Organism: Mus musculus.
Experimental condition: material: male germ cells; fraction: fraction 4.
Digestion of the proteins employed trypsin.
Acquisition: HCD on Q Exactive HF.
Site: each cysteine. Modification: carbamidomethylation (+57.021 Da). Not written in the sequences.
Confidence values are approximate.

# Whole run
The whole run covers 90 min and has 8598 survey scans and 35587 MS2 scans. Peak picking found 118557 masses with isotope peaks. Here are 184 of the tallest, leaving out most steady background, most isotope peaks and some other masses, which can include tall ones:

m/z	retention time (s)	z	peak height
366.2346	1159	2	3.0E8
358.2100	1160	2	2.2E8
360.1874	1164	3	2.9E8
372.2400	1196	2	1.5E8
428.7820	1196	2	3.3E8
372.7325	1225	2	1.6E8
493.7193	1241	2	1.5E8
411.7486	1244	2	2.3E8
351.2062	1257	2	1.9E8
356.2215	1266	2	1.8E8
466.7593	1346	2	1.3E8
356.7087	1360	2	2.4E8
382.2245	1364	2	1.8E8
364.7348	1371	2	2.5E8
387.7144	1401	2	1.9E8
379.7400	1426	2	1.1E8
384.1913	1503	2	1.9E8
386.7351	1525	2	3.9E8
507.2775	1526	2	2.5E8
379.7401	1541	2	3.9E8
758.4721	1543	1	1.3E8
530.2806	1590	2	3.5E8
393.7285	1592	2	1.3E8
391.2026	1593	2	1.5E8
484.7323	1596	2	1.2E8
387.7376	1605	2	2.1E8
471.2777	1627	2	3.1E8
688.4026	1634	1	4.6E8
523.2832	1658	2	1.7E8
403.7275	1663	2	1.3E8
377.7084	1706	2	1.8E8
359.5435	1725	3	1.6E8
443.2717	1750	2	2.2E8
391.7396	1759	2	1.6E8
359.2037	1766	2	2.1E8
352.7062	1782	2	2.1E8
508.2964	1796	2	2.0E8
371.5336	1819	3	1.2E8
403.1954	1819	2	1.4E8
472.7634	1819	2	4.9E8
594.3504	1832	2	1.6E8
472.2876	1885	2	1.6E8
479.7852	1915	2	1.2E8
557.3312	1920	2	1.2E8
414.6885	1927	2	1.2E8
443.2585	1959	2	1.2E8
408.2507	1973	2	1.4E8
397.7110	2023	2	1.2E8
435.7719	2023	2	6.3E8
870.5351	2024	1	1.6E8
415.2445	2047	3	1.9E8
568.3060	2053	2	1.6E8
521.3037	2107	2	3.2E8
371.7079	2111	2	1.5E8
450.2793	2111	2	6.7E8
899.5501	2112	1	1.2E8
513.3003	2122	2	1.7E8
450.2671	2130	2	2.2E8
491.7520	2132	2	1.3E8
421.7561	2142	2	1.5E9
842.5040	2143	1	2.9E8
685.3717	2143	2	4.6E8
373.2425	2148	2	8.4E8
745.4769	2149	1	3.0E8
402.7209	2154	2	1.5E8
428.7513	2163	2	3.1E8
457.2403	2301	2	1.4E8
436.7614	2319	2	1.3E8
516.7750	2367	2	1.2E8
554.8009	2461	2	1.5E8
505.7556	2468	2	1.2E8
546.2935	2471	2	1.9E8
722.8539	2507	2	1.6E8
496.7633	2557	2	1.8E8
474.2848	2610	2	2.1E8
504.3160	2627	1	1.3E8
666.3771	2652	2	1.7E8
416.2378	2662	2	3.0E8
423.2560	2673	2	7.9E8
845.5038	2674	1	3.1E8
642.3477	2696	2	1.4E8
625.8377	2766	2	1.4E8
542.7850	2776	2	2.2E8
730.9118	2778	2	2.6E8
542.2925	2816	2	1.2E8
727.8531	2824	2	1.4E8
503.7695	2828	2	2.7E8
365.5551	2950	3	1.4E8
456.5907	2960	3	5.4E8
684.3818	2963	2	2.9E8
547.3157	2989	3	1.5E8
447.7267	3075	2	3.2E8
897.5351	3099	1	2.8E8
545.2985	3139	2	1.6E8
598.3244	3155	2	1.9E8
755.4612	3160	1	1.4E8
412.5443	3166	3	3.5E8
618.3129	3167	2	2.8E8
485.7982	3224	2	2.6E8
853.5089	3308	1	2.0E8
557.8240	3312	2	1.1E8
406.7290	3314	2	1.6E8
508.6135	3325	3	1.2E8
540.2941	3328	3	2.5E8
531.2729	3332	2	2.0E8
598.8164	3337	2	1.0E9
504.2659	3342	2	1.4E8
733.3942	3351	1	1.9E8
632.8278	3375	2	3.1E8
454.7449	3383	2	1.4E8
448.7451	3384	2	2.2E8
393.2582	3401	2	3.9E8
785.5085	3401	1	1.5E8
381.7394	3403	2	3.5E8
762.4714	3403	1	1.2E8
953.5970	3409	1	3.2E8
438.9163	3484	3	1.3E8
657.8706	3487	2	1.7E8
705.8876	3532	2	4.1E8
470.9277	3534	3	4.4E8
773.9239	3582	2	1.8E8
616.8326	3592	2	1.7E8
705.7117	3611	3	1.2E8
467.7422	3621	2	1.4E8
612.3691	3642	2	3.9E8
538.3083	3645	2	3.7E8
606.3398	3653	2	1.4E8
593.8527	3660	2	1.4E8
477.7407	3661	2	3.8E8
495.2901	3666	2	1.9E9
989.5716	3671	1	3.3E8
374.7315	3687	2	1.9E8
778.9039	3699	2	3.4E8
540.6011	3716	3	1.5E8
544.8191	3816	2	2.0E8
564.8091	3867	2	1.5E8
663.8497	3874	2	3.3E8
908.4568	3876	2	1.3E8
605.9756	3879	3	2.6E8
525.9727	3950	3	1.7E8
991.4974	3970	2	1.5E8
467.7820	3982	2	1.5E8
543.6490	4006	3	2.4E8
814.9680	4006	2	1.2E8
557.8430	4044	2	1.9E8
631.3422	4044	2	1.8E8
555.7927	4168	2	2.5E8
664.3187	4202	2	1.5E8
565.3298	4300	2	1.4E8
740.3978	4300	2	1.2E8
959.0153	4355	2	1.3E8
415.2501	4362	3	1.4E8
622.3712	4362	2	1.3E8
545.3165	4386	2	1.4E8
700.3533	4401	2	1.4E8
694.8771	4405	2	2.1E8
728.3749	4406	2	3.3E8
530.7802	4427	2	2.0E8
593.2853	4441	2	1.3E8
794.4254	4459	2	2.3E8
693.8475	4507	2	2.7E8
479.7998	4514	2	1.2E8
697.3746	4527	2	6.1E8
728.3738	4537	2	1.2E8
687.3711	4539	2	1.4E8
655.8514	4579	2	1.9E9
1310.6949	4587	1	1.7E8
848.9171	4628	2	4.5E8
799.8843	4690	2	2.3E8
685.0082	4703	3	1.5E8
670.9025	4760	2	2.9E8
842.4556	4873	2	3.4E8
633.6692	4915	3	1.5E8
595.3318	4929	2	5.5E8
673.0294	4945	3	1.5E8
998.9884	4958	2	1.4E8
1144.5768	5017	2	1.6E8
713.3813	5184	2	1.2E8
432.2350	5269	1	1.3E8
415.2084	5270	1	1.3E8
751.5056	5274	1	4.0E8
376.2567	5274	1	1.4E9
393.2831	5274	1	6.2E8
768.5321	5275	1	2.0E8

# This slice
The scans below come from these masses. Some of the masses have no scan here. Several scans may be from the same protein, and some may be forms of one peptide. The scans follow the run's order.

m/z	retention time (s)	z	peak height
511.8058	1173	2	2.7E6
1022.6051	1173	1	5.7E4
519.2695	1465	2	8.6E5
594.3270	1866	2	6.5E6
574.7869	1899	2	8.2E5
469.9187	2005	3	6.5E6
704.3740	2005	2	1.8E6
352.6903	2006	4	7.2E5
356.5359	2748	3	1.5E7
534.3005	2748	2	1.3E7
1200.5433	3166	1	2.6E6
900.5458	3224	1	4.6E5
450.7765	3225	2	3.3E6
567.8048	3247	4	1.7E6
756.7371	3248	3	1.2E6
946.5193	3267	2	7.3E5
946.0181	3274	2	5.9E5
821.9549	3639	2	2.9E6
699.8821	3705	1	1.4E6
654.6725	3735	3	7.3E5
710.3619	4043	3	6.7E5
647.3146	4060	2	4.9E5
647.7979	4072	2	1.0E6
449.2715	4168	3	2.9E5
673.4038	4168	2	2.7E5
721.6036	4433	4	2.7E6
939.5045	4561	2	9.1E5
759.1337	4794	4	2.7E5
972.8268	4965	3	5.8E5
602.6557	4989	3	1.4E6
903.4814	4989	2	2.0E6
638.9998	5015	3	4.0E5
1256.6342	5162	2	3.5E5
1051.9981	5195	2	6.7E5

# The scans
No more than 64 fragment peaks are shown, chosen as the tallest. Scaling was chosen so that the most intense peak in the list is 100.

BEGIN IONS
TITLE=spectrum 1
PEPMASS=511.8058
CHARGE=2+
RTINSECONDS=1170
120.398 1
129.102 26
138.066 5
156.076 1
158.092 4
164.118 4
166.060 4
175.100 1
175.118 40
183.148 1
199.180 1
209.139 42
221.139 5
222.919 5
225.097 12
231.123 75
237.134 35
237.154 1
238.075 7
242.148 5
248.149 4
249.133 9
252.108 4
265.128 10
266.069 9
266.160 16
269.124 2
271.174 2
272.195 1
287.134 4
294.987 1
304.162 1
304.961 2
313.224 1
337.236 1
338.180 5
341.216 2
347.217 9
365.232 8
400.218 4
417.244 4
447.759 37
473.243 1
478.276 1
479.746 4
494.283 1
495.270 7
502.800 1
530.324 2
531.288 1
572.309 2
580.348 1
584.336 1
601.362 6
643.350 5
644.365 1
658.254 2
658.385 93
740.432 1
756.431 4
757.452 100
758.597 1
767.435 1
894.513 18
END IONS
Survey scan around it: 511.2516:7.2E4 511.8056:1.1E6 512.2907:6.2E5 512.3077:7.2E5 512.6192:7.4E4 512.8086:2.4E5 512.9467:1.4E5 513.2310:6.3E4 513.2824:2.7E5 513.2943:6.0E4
Candidate: KHVGALLER
Confidence: almost certain
Source protein: Dynein axonemal assembly factor 5 (Dnaaf5, B9EJR8)
Annotated peaks: 175.118 y(1), 304.162 y(2), 417.244 y(3), 530.324 y(4), 601.362 y(5), 658.385 y(6), 757.452 y(7), 894.513 y(8), 447.759 y(8) 2+, 266.160 b(2), 365.232 b(3), 158.092 y(1)-NH3, 287.134 y(2)-NH3, 400.218 y(3)-NH3, 584.336 y(5)-NH3, 740.432 y(7)-NH3, 248.149 b(2)-H2O, 249.133 b(2)-NH3, 347.217 b(3)-H2O, 337.236 a(3), 502.800 parent-H2O 2+, 209.139 int. HV-CO, 237.134 int. HV, 242.148 int. GAL, 341.216 int. VGAL

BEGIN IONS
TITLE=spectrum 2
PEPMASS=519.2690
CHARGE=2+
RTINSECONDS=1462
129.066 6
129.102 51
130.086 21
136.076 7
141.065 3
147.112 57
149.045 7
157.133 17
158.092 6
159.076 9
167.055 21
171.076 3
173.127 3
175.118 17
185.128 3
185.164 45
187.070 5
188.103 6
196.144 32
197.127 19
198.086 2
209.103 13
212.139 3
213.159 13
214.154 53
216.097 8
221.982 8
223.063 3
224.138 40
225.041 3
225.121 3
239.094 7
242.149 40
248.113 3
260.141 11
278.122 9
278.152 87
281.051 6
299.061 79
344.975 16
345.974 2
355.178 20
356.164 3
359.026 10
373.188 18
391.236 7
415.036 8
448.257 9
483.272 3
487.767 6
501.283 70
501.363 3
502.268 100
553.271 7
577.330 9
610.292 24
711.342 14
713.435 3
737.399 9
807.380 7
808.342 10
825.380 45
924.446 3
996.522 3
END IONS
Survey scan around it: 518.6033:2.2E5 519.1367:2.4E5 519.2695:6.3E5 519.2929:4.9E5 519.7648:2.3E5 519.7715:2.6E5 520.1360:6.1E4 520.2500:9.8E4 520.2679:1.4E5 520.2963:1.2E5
Candidate: LVNTGGYTGR
Confidence: almost certain
Source protein: Schlafen family member 9 (Slfn9, B1ARD6) (or a close relative)
Annotated peaks: 175.118 y(1), 553.271 y(5), 610.292 y(6), 711.342 y(7), 825.380 y(8), 924.446 y(9), 213.159 b(2), 158.092 y(1)-NH3, 185.164 a(2), 136.076 immonium Y

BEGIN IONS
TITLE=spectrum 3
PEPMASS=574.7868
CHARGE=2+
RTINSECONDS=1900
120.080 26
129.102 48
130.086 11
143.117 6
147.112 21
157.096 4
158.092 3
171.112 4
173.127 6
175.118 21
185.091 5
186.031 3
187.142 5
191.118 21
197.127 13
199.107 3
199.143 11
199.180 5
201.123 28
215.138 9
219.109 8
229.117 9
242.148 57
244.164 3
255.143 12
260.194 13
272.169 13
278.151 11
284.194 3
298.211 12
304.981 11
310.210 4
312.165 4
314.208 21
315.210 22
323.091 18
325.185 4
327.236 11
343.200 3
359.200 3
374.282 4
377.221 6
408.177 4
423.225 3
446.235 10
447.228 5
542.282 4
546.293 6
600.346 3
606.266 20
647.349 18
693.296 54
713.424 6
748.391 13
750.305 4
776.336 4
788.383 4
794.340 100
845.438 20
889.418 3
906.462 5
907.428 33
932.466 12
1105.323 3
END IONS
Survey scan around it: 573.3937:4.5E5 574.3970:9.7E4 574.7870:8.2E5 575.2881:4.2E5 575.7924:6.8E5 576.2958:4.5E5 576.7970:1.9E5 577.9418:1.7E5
Candidate: AGLLTSCSSPR
Confidence: almost certain
Source protein: Breast cancer type 1 susceptibility protein homolog (Brca1, P48754)
Annotated peaks: 175.118 y(1), 272.169 y(2), 359.200 y(3), 446.235 y(4), 606.266 y(5), 693.296 y(6), 794.340 y(7), 907.428 y(8), 242.148 b(3), 158.092 y(1)-NH3, 255.143 y(2)-NH3, 776.336 y(7)-H2O, 889.418 y(8)-H2O, 284.194 int. GLL

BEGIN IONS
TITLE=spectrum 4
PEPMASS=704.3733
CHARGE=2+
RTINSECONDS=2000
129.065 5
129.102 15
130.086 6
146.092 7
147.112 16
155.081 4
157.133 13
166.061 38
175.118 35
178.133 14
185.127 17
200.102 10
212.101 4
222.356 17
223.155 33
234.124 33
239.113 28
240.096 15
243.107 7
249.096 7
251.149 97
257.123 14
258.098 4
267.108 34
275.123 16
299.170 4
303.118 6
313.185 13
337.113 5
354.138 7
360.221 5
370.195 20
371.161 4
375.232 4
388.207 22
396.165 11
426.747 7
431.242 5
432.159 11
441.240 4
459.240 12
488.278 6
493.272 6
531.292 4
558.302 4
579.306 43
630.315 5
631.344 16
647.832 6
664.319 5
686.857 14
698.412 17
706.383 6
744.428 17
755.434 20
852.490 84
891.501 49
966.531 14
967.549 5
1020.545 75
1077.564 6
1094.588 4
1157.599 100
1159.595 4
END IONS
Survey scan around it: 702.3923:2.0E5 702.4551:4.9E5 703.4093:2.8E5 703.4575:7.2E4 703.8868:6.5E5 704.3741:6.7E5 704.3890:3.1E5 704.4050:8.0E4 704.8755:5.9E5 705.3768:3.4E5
Candidate: LHHEFLQQSLR
Confidence: almost certain
Source protein: Mediator of RNA polymerase II transcription subunit 23 (Med23, Q80YQ2)
Annotated peaks: 175.118 y(1), 375.232 y(3), 631.344 y(5), 744.428 y(6), 891.501 y(7), 1020.545 y(8), 1157.599 y(9), 579.306 y(9) 2+, 647.832 y(10) 2+, 251.149 b(2), 388.207 b(3), 664.319 b(5), 370.195 b(3)-H2O, 223.155 a(2), 239.113 int. HE-CO, 249.096 int. HE-H2O, 257.123 int. QQ, 267.108 int. HE, 275.123 int. HH
Likely interfering peptide: LAQQNPGPLQNVK, 2+, precursor 703.89. Ions: 147.112 y(1), 185.127 b(2), 313.185 b(3), 360.221 y(3), 488.278 y(4), 698.412 y(6), 755.434 y(7), 852.490 y(8), 966.531 y(9), 1094.588 y(10)

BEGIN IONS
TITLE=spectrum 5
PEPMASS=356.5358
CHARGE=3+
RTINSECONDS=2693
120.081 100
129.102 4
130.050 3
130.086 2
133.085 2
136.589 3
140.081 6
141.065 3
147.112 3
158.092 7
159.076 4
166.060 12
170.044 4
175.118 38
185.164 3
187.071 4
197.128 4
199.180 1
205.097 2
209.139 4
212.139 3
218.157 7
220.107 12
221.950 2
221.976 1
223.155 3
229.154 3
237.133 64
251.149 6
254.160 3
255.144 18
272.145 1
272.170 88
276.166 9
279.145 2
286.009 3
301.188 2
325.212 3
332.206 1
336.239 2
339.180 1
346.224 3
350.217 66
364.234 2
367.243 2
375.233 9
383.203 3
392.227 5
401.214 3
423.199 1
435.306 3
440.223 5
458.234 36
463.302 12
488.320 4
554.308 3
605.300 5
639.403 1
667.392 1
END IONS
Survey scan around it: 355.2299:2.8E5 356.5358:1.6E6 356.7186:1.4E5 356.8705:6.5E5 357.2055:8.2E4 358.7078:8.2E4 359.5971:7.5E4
Candidate: VHIIFGEPR
Confidence: almost certain
Source protein: Melanoma-associated antigen B4 (Mageb4, A2A9R3)
Annotated peaks: 175.118 y(1), 272.170 y(2), 136.589 y(2) 2+, 401.214 y(3), 458.234 y(4), 605.300 y(5), 237.133 b(2), 350.217 b(3), 463.302 b(4), 667.392 b(6), 158.092 y(1)-NH3, 254.160 y(2)-H2O, 255.144 y(2)-NH3, 383.203 y(3)-H2O, 440.223 y(4)-H2O, 332.206 b(3)-H2O, 209.139 a(2), 435.306 a(4), 159.076 int. GE-CO, 187.071 int. GE, 205.097 int. FG, 223.155 int. HI-CO, 251.149 int. HI, 364.234 int. HII, 120.081 immonium F

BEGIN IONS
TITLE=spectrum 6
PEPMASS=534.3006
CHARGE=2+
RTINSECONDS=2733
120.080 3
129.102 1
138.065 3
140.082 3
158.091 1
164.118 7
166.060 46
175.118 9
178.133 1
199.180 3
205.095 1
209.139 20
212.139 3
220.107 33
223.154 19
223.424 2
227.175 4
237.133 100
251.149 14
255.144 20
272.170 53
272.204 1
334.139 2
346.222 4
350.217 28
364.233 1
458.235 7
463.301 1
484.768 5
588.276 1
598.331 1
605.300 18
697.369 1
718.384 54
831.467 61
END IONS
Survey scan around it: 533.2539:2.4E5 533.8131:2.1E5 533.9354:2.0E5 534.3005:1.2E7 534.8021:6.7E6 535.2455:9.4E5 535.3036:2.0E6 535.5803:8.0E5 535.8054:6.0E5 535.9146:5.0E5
The same neutral mass as scan 5, in a different charge state. Recurring here: scan 5's b(2), b(3), b(4), y(1), y(2), y(4) and y(5).
Candidate: VHIIFGEPR
Confidence: almost certain
Source protein: Melanoma-associated antigen B4 (Mageb4, A2A9R3)
Annotated peaks: 175.118 y(1), 272.170 y(2), 458.235 y(4), 605.300 y(5), 718.384 y(6), 831.467 y(7), 484.768 y(8) 2+, 237.133 b(2), 350.217 b(3), 463.301 b(4), 158.091 y(1)-NH3, 255.144 y(2)-NH3, 588.276 y(5)-NH3, 209.139 a(2), 199.180 int. II-CO, 205.095 int. FG, 223.154 int. HI-CO, 227.175 int. II, 251.149 int. HI, 334.139 int. FGE, 364.233 int. HII, 120.080 immonium F

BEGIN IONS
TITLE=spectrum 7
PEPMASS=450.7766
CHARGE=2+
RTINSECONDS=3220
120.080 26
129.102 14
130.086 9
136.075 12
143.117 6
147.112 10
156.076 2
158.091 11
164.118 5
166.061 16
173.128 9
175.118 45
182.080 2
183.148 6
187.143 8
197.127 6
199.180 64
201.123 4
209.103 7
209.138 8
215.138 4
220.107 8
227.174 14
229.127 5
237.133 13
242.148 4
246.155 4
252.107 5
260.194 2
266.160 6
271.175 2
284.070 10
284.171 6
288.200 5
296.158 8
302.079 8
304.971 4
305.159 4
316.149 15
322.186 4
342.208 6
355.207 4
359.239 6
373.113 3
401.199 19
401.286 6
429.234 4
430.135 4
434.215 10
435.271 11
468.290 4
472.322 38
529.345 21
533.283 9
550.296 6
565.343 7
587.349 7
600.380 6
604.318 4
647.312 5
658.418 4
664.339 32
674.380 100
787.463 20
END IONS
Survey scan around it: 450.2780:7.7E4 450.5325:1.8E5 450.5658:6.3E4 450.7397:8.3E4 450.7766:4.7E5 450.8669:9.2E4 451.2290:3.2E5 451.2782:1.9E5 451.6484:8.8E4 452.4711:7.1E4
Candidate: IISDLLAR
Confidence: almost certain
Source protein: DNA replication ATP-dependent helicase/nuclease DNA2 (Dna2, Q6ZQJ5)
Annotated peaks: 175.118 y(1), 246.155 y(2), 359.239 y(3), 472.322 y(4), 587.349 y(5), 674.380 y(6), 787.463 y(7), 227.174 b(2), 429.234 b(4), 158.091 y(1)-NH3, 229.127 y(2)-NH3, 342.208 y(3)-NH3, 199.180 a(2), 173.128 int. IS-CO, 201.123 int. IS, 316.149 int. ISD

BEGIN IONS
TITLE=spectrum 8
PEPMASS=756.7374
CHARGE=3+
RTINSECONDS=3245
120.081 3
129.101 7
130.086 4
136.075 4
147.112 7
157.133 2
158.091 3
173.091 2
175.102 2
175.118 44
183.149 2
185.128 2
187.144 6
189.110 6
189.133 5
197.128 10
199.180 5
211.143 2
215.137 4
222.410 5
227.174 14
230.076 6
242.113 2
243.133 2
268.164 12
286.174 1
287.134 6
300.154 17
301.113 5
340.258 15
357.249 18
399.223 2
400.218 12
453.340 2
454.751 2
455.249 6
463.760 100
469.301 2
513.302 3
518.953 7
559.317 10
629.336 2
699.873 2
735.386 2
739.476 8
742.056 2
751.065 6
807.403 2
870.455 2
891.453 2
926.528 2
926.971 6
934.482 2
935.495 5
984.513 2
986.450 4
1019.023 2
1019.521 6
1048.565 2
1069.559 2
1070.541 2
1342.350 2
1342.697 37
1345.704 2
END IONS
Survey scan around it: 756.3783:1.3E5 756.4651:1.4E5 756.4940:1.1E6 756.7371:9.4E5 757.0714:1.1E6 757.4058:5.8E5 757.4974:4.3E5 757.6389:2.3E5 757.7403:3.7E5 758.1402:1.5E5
Candidate: LTALAEDRPLFDGPGRPSVTR
Confidence: highly likely
Source protein: Pre-mRNA cleavage complex 2 protein Pcf11 (Pcf11, G3X9Z4)
Annotated peaks: 175.118 y(1), 559.317 y(5), 463.760 y(9) 2+, 699.873 y(13) 2+, 215.137 b(2), 286.174 b(3), 870.455 b(8), 1342.697 b(12), 158.091 y(1)-NH3, 454.751 y(9)-H2O 2+, 455.249 y(9)-NH3 2+, 891.453 y(16)-NH3 2+, 926.971 y(17)-NH3 2+, 1019.023 y(19)-NH3 2+, 1069.559 y(20)-NH3 2+, 197.128 b(2)-H2O, 268.164 b(3)-H2O, 187.144 a(2), 751.065 parent-NH3 3+, 157.133 int. AL-CO, 173.091 int. TA, 183.149 int. PL-CO, 185.128 int. AL, 211.143 int. PL, 120.081 immonium F

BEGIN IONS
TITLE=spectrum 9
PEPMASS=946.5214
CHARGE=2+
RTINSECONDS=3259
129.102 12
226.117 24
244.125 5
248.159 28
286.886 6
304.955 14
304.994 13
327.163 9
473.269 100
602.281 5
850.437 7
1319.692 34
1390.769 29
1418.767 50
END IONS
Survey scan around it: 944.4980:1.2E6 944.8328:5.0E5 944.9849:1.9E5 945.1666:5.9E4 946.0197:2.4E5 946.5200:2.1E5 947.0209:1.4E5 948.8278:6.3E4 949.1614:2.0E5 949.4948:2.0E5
Candidate: AAARPNPTAILNEVPQTK via the M+1 peak
Confidence: about even
Source protein: Splicing factor YJU2 (Yju2, Q9D6J3), if the peptide is right
Annotated peaks: 248.159 y(2), 473.269 y(4), 1319.692 b(13), 1418.767 b(14), 129.102 y(1)-H2O, 1390.769 a(14), 226.117 int. PQ, 327.163 int. PQT

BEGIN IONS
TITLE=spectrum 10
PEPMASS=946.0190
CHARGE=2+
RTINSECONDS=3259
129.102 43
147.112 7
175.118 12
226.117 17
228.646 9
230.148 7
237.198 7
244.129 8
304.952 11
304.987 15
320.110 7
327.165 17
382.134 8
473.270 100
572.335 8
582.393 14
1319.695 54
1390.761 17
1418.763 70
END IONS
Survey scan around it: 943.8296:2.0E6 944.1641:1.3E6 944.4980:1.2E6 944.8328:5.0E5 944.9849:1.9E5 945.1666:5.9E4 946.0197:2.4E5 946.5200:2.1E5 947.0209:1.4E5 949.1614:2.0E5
Candidate: AAARPNPTAILNEVPQTK
Confidence: about even
Source protein: Splicing factor YJU2 (Yju2, Q9D6J3), if the peptide is right
Annotated peaks: 147.112 y(1), 473.270 y(4), 572.335 y(5), 1319.695 b(13), 1418.763 b(14), 129.102 y(1)-H2O, 230.148 y(2)-H2O, 1390.761 a(14), 226.117 int. PQ, 327.165 int. PQT

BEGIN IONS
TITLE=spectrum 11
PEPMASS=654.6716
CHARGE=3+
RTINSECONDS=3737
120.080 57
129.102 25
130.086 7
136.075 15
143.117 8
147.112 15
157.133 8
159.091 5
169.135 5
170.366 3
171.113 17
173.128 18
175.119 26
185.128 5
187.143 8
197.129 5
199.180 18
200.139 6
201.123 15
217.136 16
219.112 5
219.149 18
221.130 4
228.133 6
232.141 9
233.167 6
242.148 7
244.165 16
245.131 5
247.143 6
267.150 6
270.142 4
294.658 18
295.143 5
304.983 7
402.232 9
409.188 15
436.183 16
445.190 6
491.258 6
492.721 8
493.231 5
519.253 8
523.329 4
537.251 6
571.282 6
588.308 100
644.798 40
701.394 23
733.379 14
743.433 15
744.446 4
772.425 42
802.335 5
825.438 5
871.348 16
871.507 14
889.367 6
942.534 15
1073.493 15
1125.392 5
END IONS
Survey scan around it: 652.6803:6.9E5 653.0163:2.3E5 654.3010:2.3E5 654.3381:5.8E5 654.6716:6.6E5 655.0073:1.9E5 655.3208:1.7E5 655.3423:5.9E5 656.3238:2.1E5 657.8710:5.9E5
Candidate: no confident match

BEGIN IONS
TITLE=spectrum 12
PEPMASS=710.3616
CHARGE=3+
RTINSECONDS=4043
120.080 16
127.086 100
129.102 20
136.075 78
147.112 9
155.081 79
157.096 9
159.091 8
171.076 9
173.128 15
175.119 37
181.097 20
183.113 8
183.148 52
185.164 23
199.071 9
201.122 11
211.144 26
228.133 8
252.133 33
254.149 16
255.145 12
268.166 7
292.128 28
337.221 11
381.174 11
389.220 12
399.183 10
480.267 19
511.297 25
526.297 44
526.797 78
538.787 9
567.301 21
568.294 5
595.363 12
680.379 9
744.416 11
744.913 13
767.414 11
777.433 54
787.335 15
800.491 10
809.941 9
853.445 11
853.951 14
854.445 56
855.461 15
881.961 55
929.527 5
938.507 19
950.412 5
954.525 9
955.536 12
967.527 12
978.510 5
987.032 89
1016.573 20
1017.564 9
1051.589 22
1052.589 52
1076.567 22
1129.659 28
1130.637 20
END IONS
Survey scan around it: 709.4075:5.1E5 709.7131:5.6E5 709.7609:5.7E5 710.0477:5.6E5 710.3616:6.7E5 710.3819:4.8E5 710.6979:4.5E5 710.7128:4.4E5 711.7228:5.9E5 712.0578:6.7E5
Candidate: LVPSSCGGLQYISGDGLHLR
Confidence: highly likely
Source protein: E3 ubiquitin-protein ligase E3D (Ube3d, Q8BX13)
Annotated peaks: 175.119 y(1), 595.363 y(5), 767.414 y(7), 854.445 y(8), 967.527 y(9), 185.164 a(2), 136.075 immonium Y

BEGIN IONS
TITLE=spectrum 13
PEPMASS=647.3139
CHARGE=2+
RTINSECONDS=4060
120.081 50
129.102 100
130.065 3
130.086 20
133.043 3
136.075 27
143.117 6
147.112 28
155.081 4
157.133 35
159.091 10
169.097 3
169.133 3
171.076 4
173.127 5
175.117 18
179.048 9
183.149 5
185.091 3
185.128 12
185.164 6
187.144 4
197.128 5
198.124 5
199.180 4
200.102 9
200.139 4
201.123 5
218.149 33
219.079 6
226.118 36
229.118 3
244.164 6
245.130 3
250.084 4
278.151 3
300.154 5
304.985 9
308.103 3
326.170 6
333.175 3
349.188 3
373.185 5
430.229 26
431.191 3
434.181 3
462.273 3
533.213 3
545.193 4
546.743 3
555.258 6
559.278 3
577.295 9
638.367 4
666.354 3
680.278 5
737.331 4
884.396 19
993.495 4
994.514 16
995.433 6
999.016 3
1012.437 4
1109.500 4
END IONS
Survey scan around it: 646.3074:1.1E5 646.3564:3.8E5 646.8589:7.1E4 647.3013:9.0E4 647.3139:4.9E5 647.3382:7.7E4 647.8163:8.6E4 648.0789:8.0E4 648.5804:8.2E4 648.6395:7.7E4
Candidate: AIPQFCFPDAK
Confidence: almost certain
Source protein: DENN domain-containing protein 2B (Dennd2b, Q924W7) (or a close relative)
Annotated peaks: 147.112 y(1), 218.149 y(2), 333.175 y(3), 430.229 y(4), 577.295 y(5), 737.331 y(6), 884.396 y(7), 1012.437 y(8), 1109.500 y(9), 555.258 y(9) 2+, 185.128 b(2), 129.102 y(1)-H2O, 130.086 y(1)-NH3, 200.139 y(2)-H2O, 201.123 y(2)-NH3, 559.278 y(5)-H2O, 434.181 y(7)-NH3 2+, 995.433 y(8)-NH3, 546.743 y(9)-NH3 2+, 157.133 a(2), 198.124 int. PQ-CO, 226.118 int. PQ, 245.130 int. FP, 308.103 int. FC, 373.185 int. PQF, 431.191 int. FPDA, 533.213 int. PQFC, 120.081 immonium F, 133.043 immonium C(cam)

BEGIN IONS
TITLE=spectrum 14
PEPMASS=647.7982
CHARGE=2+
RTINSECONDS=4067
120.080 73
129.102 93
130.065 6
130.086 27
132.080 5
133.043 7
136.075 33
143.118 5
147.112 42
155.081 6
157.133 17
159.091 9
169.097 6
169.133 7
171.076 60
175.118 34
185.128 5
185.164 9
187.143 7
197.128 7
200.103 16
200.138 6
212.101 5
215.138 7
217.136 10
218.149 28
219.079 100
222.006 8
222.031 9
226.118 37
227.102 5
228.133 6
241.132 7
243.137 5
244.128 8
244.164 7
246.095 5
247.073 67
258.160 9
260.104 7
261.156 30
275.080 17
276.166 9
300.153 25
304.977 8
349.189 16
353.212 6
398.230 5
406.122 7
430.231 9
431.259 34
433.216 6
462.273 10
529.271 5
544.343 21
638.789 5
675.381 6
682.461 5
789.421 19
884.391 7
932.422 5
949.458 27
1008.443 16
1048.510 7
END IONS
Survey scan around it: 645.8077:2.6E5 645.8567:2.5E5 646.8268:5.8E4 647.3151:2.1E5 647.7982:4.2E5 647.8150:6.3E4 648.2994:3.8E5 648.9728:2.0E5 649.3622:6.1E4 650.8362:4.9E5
Candidate: DMVCNMLGLNK
Confidence: almost certain
Source protein: Mediator of RNA polymerase II transcription subunit 23 (Med23, Q80YQ2)
Annotated peaks: 147.112 y(1), 261.156 y(2), 431.259 y(4), 544.343 y(5), 675.381 y(6), 789.421 y(7), 949.458 y(8), 1048.510 y(9), 247.073 b(2), 129.102 y(1)-H2O, 130.086 y(1)-NH3, 244.128 y(2)-NH3, 932.422 y(8)-NH3, 219.079 a(2), 638.789 parent-H2O 2+, 406.122 int. CNM, 133.043 immonium C(cam)

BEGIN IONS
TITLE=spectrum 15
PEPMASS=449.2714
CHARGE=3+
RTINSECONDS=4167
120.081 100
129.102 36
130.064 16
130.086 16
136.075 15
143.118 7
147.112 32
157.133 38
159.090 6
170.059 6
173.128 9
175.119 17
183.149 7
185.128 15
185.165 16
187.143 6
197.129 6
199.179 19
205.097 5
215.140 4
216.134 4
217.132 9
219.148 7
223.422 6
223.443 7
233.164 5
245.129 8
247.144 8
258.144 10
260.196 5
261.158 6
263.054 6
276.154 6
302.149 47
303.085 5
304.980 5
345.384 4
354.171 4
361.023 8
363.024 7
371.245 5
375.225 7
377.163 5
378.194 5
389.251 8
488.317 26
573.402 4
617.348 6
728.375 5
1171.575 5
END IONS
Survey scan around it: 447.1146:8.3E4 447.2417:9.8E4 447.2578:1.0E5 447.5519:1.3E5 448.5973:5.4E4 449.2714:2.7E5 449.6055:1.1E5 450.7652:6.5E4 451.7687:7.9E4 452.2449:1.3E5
Candidate: KFIVLQELVEK
Confidence: almost certain
Source protein: U3 small nucleolar RNA-associated protein 15 homolog (Utp15, Q8C7V3)
Annotated peaks: 147.112 y(1), 276.154 y(2), 375.225 y(3), 617.348 y(5), 389.251 b(3), 488.317 b(4), 129.102 y(1)-H2O, 130.086 y(1)-NH3, 258.144 y(2)-H2O, 728.375 y(6)-NH3, 371.245 b(3)-H2O, 120.081 immonium F

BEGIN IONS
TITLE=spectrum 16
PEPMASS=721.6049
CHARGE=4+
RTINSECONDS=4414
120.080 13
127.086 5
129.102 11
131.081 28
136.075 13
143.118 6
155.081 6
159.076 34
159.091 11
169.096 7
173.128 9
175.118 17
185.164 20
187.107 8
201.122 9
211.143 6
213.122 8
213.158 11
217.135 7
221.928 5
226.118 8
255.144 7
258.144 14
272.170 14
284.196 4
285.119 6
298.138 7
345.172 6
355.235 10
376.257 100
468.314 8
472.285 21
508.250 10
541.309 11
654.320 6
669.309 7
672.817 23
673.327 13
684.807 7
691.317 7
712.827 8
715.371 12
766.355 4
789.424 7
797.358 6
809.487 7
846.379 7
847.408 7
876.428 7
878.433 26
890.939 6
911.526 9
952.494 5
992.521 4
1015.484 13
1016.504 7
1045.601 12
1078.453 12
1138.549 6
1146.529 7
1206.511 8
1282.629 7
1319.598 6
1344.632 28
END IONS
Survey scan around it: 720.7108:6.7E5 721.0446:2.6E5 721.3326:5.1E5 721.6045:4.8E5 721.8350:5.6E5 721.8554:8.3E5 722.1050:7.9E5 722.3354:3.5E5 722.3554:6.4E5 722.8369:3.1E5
Candidate: SAVSGPAEYLQHSIVPTMHYQDSLPR
Confidence: highly likely
Source protein: Carnitine O-palmitoyltransferase 2, mitochondrial (Cpt2, P52825)
Annotated peaks: 175.118 y(1), 272.170 y(2), 472.285 y(4), 715.371 y(6), 878.433 y(7), 1015.484 y(8), 508.250 y(8) 2+, 1146.529 y(9), 1344.632 y(11), 672.817 y(11) 2+, 890.939 y(15) 2+, 159.076 b(2), 258.144 b(3), 345.172 b(4), 255.144 y(2)-NH3, 131.081 a(2), 226.118 int. GPA, 298.138 int. PAE, 136.075 immonium Y

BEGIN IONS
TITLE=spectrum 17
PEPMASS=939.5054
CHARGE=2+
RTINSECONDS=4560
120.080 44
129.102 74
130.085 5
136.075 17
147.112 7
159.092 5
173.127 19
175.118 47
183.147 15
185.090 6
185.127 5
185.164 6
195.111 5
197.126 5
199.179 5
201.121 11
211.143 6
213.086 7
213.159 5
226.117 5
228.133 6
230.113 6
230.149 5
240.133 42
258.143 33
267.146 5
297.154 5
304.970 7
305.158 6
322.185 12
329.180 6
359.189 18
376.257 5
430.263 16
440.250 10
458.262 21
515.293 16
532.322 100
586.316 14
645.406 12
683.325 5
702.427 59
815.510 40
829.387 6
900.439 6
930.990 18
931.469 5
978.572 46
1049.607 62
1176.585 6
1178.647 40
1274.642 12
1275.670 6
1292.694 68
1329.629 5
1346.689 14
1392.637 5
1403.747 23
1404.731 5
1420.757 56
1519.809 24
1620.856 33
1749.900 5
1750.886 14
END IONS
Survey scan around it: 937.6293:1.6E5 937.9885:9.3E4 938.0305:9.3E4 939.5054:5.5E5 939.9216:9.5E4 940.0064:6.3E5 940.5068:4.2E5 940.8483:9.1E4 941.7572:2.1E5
Candidate: KETVQNEAYLGLPIFR
Confidence: almost certain
Source protein: Splicing factor YJU2 (Yju2, Q9D6J3)
Annotated peaks: 175.118 y(1), 322.185 y(2), 532.322 y(4), 645.406 y(5), 702.427 y(6), 815.510 y(7), 978.572 y(8), 1049.607 y(9), 1178.647 y(10), 1292.694 y(11), 1420.757 y(12), 1519.809 y(13), 1620.856 y(14), 1749.900 y(15), 258.143 b(2), 359.189 b(3), 458.262 b(4), 586.316 b(5), 900.439 b(8), 1176.585 b(10), 1346.689 b(12), 305.158 y(2)-NH3, 515.293 y(4)-NH3, 1275.670 y(11)-NH3, 240.133 b(2)-H2O, 440.250 b(4)-H2O, 683.325 b(6)-NH3, 230.149 a(2), 430.263 a(4), 930.990 parent-NH3 2+, 173.127 int. TV-CO, 183.147 int. LP-CO, 201.121 int. TV, 211.143 int. LP, 228.133 int. VQ, 329.180 int. TVQ, 120.080 immonium F, 136.075 immonium Y

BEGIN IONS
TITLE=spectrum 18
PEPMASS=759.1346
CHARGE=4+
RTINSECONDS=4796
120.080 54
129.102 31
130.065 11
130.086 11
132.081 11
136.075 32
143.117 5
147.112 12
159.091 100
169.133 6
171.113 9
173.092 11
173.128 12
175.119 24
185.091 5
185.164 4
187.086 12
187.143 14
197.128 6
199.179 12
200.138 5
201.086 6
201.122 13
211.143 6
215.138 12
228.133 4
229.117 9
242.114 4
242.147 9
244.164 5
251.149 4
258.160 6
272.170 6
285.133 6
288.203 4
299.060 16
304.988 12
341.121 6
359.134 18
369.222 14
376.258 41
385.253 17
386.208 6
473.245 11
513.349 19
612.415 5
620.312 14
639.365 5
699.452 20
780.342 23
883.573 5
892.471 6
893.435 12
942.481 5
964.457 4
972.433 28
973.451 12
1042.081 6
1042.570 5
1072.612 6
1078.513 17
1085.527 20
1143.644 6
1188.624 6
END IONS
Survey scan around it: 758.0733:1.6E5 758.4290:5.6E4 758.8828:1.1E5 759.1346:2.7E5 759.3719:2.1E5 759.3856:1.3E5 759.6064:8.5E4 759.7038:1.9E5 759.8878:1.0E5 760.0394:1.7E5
Candidate: GDWVEAEYWIRPGTWSSEAISVKPLR via the M+1 peak
Confidence: highly likely
Source protein: RNA helicase Mov10l1 (Mov10l1, Q99MV5)
Annotated peaks: 175.119 y(1), 288.203 y(2), 385.253 y(3), 513.349 y(4), 612.415 y(5), 699.452 y(6), 883.573 y(8), 1042.081 y(18) 2+, 359.134 b(3), 341.121 b(3)-H2O, 136.075 immonium Y, 159.091 immonium W

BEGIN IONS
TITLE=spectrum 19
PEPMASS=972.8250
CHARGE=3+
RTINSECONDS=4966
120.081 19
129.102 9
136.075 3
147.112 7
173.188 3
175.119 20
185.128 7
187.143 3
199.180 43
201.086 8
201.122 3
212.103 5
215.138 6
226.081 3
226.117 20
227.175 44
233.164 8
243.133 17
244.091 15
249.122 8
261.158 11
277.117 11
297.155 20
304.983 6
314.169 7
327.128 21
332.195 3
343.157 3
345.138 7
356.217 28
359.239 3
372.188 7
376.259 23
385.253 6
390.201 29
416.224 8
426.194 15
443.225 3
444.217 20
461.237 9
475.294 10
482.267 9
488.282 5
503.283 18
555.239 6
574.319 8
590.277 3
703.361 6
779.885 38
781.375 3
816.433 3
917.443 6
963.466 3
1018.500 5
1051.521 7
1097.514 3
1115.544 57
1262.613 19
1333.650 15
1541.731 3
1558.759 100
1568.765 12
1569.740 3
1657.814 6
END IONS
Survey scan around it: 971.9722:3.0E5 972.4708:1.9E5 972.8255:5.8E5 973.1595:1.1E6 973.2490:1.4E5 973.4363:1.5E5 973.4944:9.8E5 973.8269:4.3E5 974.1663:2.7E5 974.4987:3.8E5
Candidate: ILEFLAEVNETVPQAFPTHYEEALR
Confidence: almost certain
Source protein: Melanoma-associated antigen B4 (Mageb4, A2A9R3)
Annotated peaks: 175.119 y(1), 359.239 y(3), 488.282 y(4), 917.443 y(7), 1018.500 y(8), 1115.544 y(9), 1262.613 y(10), 1333.650 y(11), 1558.759 y(13), 779.885 y(13) 2+, 1657.814 y(14), 227.175 b(2), 356.217 b(3), 503.283 b(4), 1541.731 y(13)-NH3, 199.180 a(2), 475.294 a(4), 185.128 int. LA, 201.086 int. AE, 201.122 int. TV, 215.138 int. LE-CO, 226.081 int. NE-H2O, 226.117 int. PQ, 233.164 int. FL-CO, 243.133 int. LE, 244.091 int. NE, 249.122 int. EF-CO, 261.158 int. FL, 277.117 int. EF, 297.155 int. PQA, 314.169 int. LAE, 327.128 int. NET-H2O, 332.195 int. FLA, 343.157 int. EVN, 345.138 int. NET, 372.188 int. LEF-H2O, 390.201 int. LEF, 461.237 int. EFLA, 120.081 immonium F, 136.075 immonium Y

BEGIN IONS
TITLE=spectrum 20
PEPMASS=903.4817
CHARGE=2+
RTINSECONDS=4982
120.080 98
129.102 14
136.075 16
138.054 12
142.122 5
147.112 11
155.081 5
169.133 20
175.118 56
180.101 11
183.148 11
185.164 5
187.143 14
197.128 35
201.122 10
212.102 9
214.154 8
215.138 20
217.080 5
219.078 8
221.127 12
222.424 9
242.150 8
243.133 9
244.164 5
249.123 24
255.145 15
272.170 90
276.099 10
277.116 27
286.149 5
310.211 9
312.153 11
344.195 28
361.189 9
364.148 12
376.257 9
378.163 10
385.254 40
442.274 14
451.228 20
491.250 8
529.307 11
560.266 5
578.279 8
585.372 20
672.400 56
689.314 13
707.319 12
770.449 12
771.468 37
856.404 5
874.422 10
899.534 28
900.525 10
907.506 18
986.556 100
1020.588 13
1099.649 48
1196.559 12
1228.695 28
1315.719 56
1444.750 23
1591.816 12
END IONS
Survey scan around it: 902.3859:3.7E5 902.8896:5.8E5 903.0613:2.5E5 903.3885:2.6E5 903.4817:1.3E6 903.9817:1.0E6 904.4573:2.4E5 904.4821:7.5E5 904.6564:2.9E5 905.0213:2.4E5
Candidate: LTFESELSQVSSIIPR
Confidence: almost certain
Source protein: RING finger protein 17 (Rnf17, Q99MV7)
Annotated peaks: 175.118 y(1), 272.170 y(2), 385.254 y(3), 585.372 y(5), 672.400 y(6), 771.468 y(7), 899.534 y(8), 986.556 y(9), 1099.649 y(10), 1228.695 y(11), 1315.719 y(12), 1444.750 y(13), 1591.816 y(14), 215.138 b(2), 491.250 b(4), 578.279 b(5), 707.319 b(6), 255.145 y(2)-NH3, 197.128 b(2)-H2O, 344.195 b(3)-H2O, 560.266 b(5)-H2O, 689.314 b(6)-H2O, 187.143 a(2), 201.122 int. LS, 217.080 int. ES, 221.127 int. TF-CO, 243.133 int. EL, 249.123 int. TF, 277.116 int. FE, 364.148 int. FES, 378.163 int. TFE, 120.080 immonium F

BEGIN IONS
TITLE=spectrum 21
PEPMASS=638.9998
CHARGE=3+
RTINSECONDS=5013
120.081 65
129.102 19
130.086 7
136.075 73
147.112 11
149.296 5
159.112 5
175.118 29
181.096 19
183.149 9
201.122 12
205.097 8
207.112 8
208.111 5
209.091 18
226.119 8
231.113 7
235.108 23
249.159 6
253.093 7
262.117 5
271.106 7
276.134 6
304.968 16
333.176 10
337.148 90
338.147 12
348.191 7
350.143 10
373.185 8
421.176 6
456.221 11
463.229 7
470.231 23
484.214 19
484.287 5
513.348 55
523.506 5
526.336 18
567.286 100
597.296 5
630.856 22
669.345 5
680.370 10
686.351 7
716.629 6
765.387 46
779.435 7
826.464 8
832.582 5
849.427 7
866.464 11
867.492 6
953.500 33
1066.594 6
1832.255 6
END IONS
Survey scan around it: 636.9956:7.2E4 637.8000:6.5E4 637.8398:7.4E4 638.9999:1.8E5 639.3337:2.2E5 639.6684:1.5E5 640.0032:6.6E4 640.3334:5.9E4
Candidate: EPQFIAYLSSVLPHDAK
Confidence: almost certain
Source protein: DNA replication ATP-dependent helicase/nuclease DNA2 (Dna2, Q6ZQJ5)
Annotated peaks: 147.112 y(1), 333.176 y(3), 470.231 y(4), 567.286 y(5), 680.370 y(6), 779.435 y(7), 866.464 y(8), 953.500 y(9), 1066.594 y(10), 686.351 b(6), 849.427 b(7), 129.102 y(1)-H2O, 130.086 y(1)-NH3, 201.122 y(2)-NH3, 209.091 b(2)-H2O, 337.148 b(3)-H2O, 484.214 b(4)-H2O, 597.296 b(5)-H2O, 207.112 int. AY-CO, 226.119 int. PQ, 235.108 int. AY, 253.093 int. HD, 276.134 int. QF, 348.191 int. IAY, 350.143 int. PHD, 373.185 int. PQF, 463.229 int. LPHD, 120.081 immonium F, 136.075 immonium Y

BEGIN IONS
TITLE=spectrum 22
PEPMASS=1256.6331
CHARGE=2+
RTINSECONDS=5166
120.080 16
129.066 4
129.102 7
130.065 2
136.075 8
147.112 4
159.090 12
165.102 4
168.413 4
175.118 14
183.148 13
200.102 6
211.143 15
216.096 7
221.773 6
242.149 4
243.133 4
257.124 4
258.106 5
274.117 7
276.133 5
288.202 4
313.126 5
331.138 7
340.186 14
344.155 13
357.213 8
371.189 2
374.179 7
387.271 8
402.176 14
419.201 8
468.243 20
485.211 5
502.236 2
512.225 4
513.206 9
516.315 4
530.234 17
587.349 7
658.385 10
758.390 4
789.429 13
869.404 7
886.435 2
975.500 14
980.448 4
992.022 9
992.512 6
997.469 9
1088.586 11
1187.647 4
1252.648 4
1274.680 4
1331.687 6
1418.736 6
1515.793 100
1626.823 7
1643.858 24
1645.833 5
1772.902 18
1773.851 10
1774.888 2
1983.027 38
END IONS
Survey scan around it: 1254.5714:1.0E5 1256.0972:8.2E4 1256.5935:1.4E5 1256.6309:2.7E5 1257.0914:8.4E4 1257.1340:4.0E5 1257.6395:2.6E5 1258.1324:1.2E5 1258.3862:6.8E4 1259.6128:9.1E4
Candidate: WSGAQPLEQPSGSVLWMAAEVIR
Confidence: almost certain
Source protein: Serine/threonine-protein kinase A-Raf (Araf, P04627)
Annotated peaks: 175.118 y(1), 288.202 y(2), 387.271 y(3), 516.315 y(4), 587.349 y(5), 658.385 y(6), 789.429 y(7), 975.500 y(8), 1088.586 y(9), 1187.647 y(10), 1274.680 y(11), 1418.736 y(13), 1515.793 y(14), 758.390 y(14) 2+, 1643.858 y(15), 1772.902 y(16), 1983.027 y(18), 992.022 y(18) 2+, 274.117 b(2), 331.138 b(3), 402.176 b(4), 530.234 b(5), 869.404 b(8), 997.469 b(9), 1626.823 y(15)-NH3, 313.126 b(3)-H2O, 512.225 b(5)-H2O, 513.206 b(5)-NH3, 980.448 b(9)-NH3, 374.179 a(4), 502.236 a(5), 129.066 int. GA, 183.148 int. PL-CO, 200.102 int. AQ, 211.143 int. PL, 216.096 int. SGA, 243.133 int. LE, 257.124 int. GAQ, 258.106 int. EQ, 340.186 int. PLE, 344.155 int. SGAQ, 357.213 int. GSVL, 371.189 int. LEQ, 468.243 int. QPLE, 159.090 immonium W

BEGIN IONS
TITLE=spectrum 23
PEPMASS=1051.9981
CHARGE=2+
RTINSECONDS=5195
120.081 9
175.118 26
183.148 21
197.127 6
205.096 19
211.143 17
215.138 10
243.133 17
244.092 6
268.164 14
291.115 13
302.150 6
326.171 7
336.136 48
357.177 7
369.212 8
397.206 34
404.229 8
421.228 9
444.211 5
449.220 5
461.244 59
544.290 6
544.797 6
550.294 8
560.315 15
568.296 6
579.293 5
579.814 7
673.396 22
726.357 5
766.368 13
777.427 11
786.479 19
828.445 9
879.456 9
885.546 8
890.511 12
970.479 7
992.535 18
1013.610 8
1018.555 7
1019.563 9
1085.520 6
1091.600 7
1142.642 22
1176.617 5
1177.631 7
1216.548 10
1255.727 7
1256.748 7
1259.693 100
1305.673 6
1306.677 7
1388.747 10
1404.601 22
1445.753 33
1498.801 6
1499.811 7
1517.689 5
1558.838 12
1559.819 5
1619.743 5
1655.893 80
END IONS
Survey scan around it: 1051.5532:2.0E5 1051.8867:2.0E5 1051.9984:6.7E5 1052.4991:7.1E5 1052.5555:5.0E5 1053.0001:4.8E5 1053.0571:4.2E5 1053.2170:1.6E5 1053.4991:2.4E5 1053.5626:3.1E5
Candidate: ELLETLGMMDMLFATMTR
Confidence: highly likely
Source protein: U3 small nucleolar RNA-associated protein 15 homolog (Utp15, Q8C7V3)
Annotated peaks: 175.118 y(1), 579.293 y(5), 726.357 y(6), 970.479 y(8), 1216.548 y(10), 1404.601 y(12), 1517.689 y(13), 243.133 b(2), 568.296 b(5)-H2O, 215.138 a(2), 120.081 immonium F

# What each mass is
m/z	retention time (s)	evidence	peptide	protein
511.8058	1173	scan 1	KHVGALLER	Dnaaf5
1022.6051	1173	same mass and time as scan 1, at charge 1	KHVGALLER	Dnaaf5
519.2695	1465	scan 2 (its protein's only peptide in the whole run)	LVNTGGYTGR	Slfn9 (or a close relative) (rests on one peptide)
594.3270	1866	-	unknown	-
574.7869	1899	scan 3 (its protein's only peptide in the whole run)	AGLLTSCSSPR	Brca1 (rests on one peptide)
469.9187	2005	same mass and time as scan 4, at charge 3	LHHEFLQQSLR	Med23
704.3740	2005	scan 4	LHHEFLQQSLR	Med23
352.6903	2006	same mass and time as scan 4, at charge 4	LHHEFLQQSLR	Med23
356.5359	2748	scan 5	VHIIFGEPR	Mageb4
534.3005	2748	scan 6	VHIIFGEPR	Mageb4
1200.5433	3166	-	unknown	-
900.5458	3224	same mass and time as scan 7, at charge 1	IISDLLAR	Dna2
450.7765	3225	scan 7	IISDLLAR	Dna2
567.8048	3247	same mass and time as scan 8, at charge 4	LTALAEDRPLFDGPGRPSVTR	Pcf11
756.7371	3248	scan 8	LTALAEDRPLFDGPGRPSVTR	Pcf11
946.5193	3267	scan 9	AAARPNPTAILNEVPQTK via the M+1 peak (uncertain)	Yju2, if the peptide is right
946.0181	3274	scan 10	AAARPNPTAILNEVPQTK (uncertain)	Yju2, if the peptide is right
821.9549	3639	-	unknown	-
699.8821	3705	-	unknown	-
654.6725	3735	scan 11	unknown	-
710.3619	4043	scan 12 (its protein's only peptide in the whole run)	LVPSSCGGLQYISGDGLHLR	Ube3d (rests on one peptide)
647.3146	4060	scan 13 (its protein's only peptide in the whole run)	AIPQFCFPDAK	Dennd2b (or a close relative) (rests on one peptide)
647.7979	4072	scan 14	DMVCNMLGLNK	Med23
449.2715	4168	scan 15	KFIVLQELVEK	Utp15
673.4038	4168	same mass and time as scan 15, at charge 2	KFIVLQELVEK	Utp15
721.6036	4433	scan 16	SAVSGPAEYLQHSIVPTMHYQDSLPR	Cpt2
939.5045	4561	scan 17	KETVQNEAYLGLPIFR	Yju2
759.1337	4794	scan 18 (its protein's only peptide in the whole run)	GDWVEAEYWIRPGTWSSEAISVKPLR via the M+1 peak	Mov10l1 (rests on one peptide)
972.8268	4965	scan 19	ILEFLAEVNETVPQAFPTHYEEALR	Mageb4
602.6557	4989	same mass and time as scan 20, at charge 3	LTFESELSQVSSIIPR	Rnf17
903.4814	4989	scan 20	LTFESELSQVSSIIPR	Rnf17
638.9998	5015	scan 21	EPQFIAYLSSVLPHDAK	Dna2
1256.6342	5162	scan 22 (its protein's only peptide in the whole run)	WSGAQPLEQPSGSVLWMAAEVIR	Araf (rests on one peptide)
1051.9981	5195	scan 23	ELLETLGMMDMLFATMTR	Utp15

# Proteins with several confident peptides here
- Scans 4 and 14: 2 peptides of Mediator of RNA polymerase II transcription subunit 23 (Med23, Q80YQ2). These scans cover residues 281-291 and 453-463 of its 1367 residues.
- Scans 5, 6 and 19: 2 peptides of Melanoma-associated antigen B4 (Mageb4, A2A9R3). These scans cover residues 237-245 and 288-312 of its 556 residues.
- Scans 7 and 21: 2 peptides of DNA replication ATP-dependent helicase/nuclease DNA2 (Dna2, Q6ZQJ5). These scans cover residues 601-617 and 950-957 of its 1062 residues.
- Scans 15 and 23: 2 peptides of U3 small nucleolar RNA-associated protein 15 homolog (Utp15, Q8C7V3). These scans cover residues 462-472 and 479-496 of its 528 residues.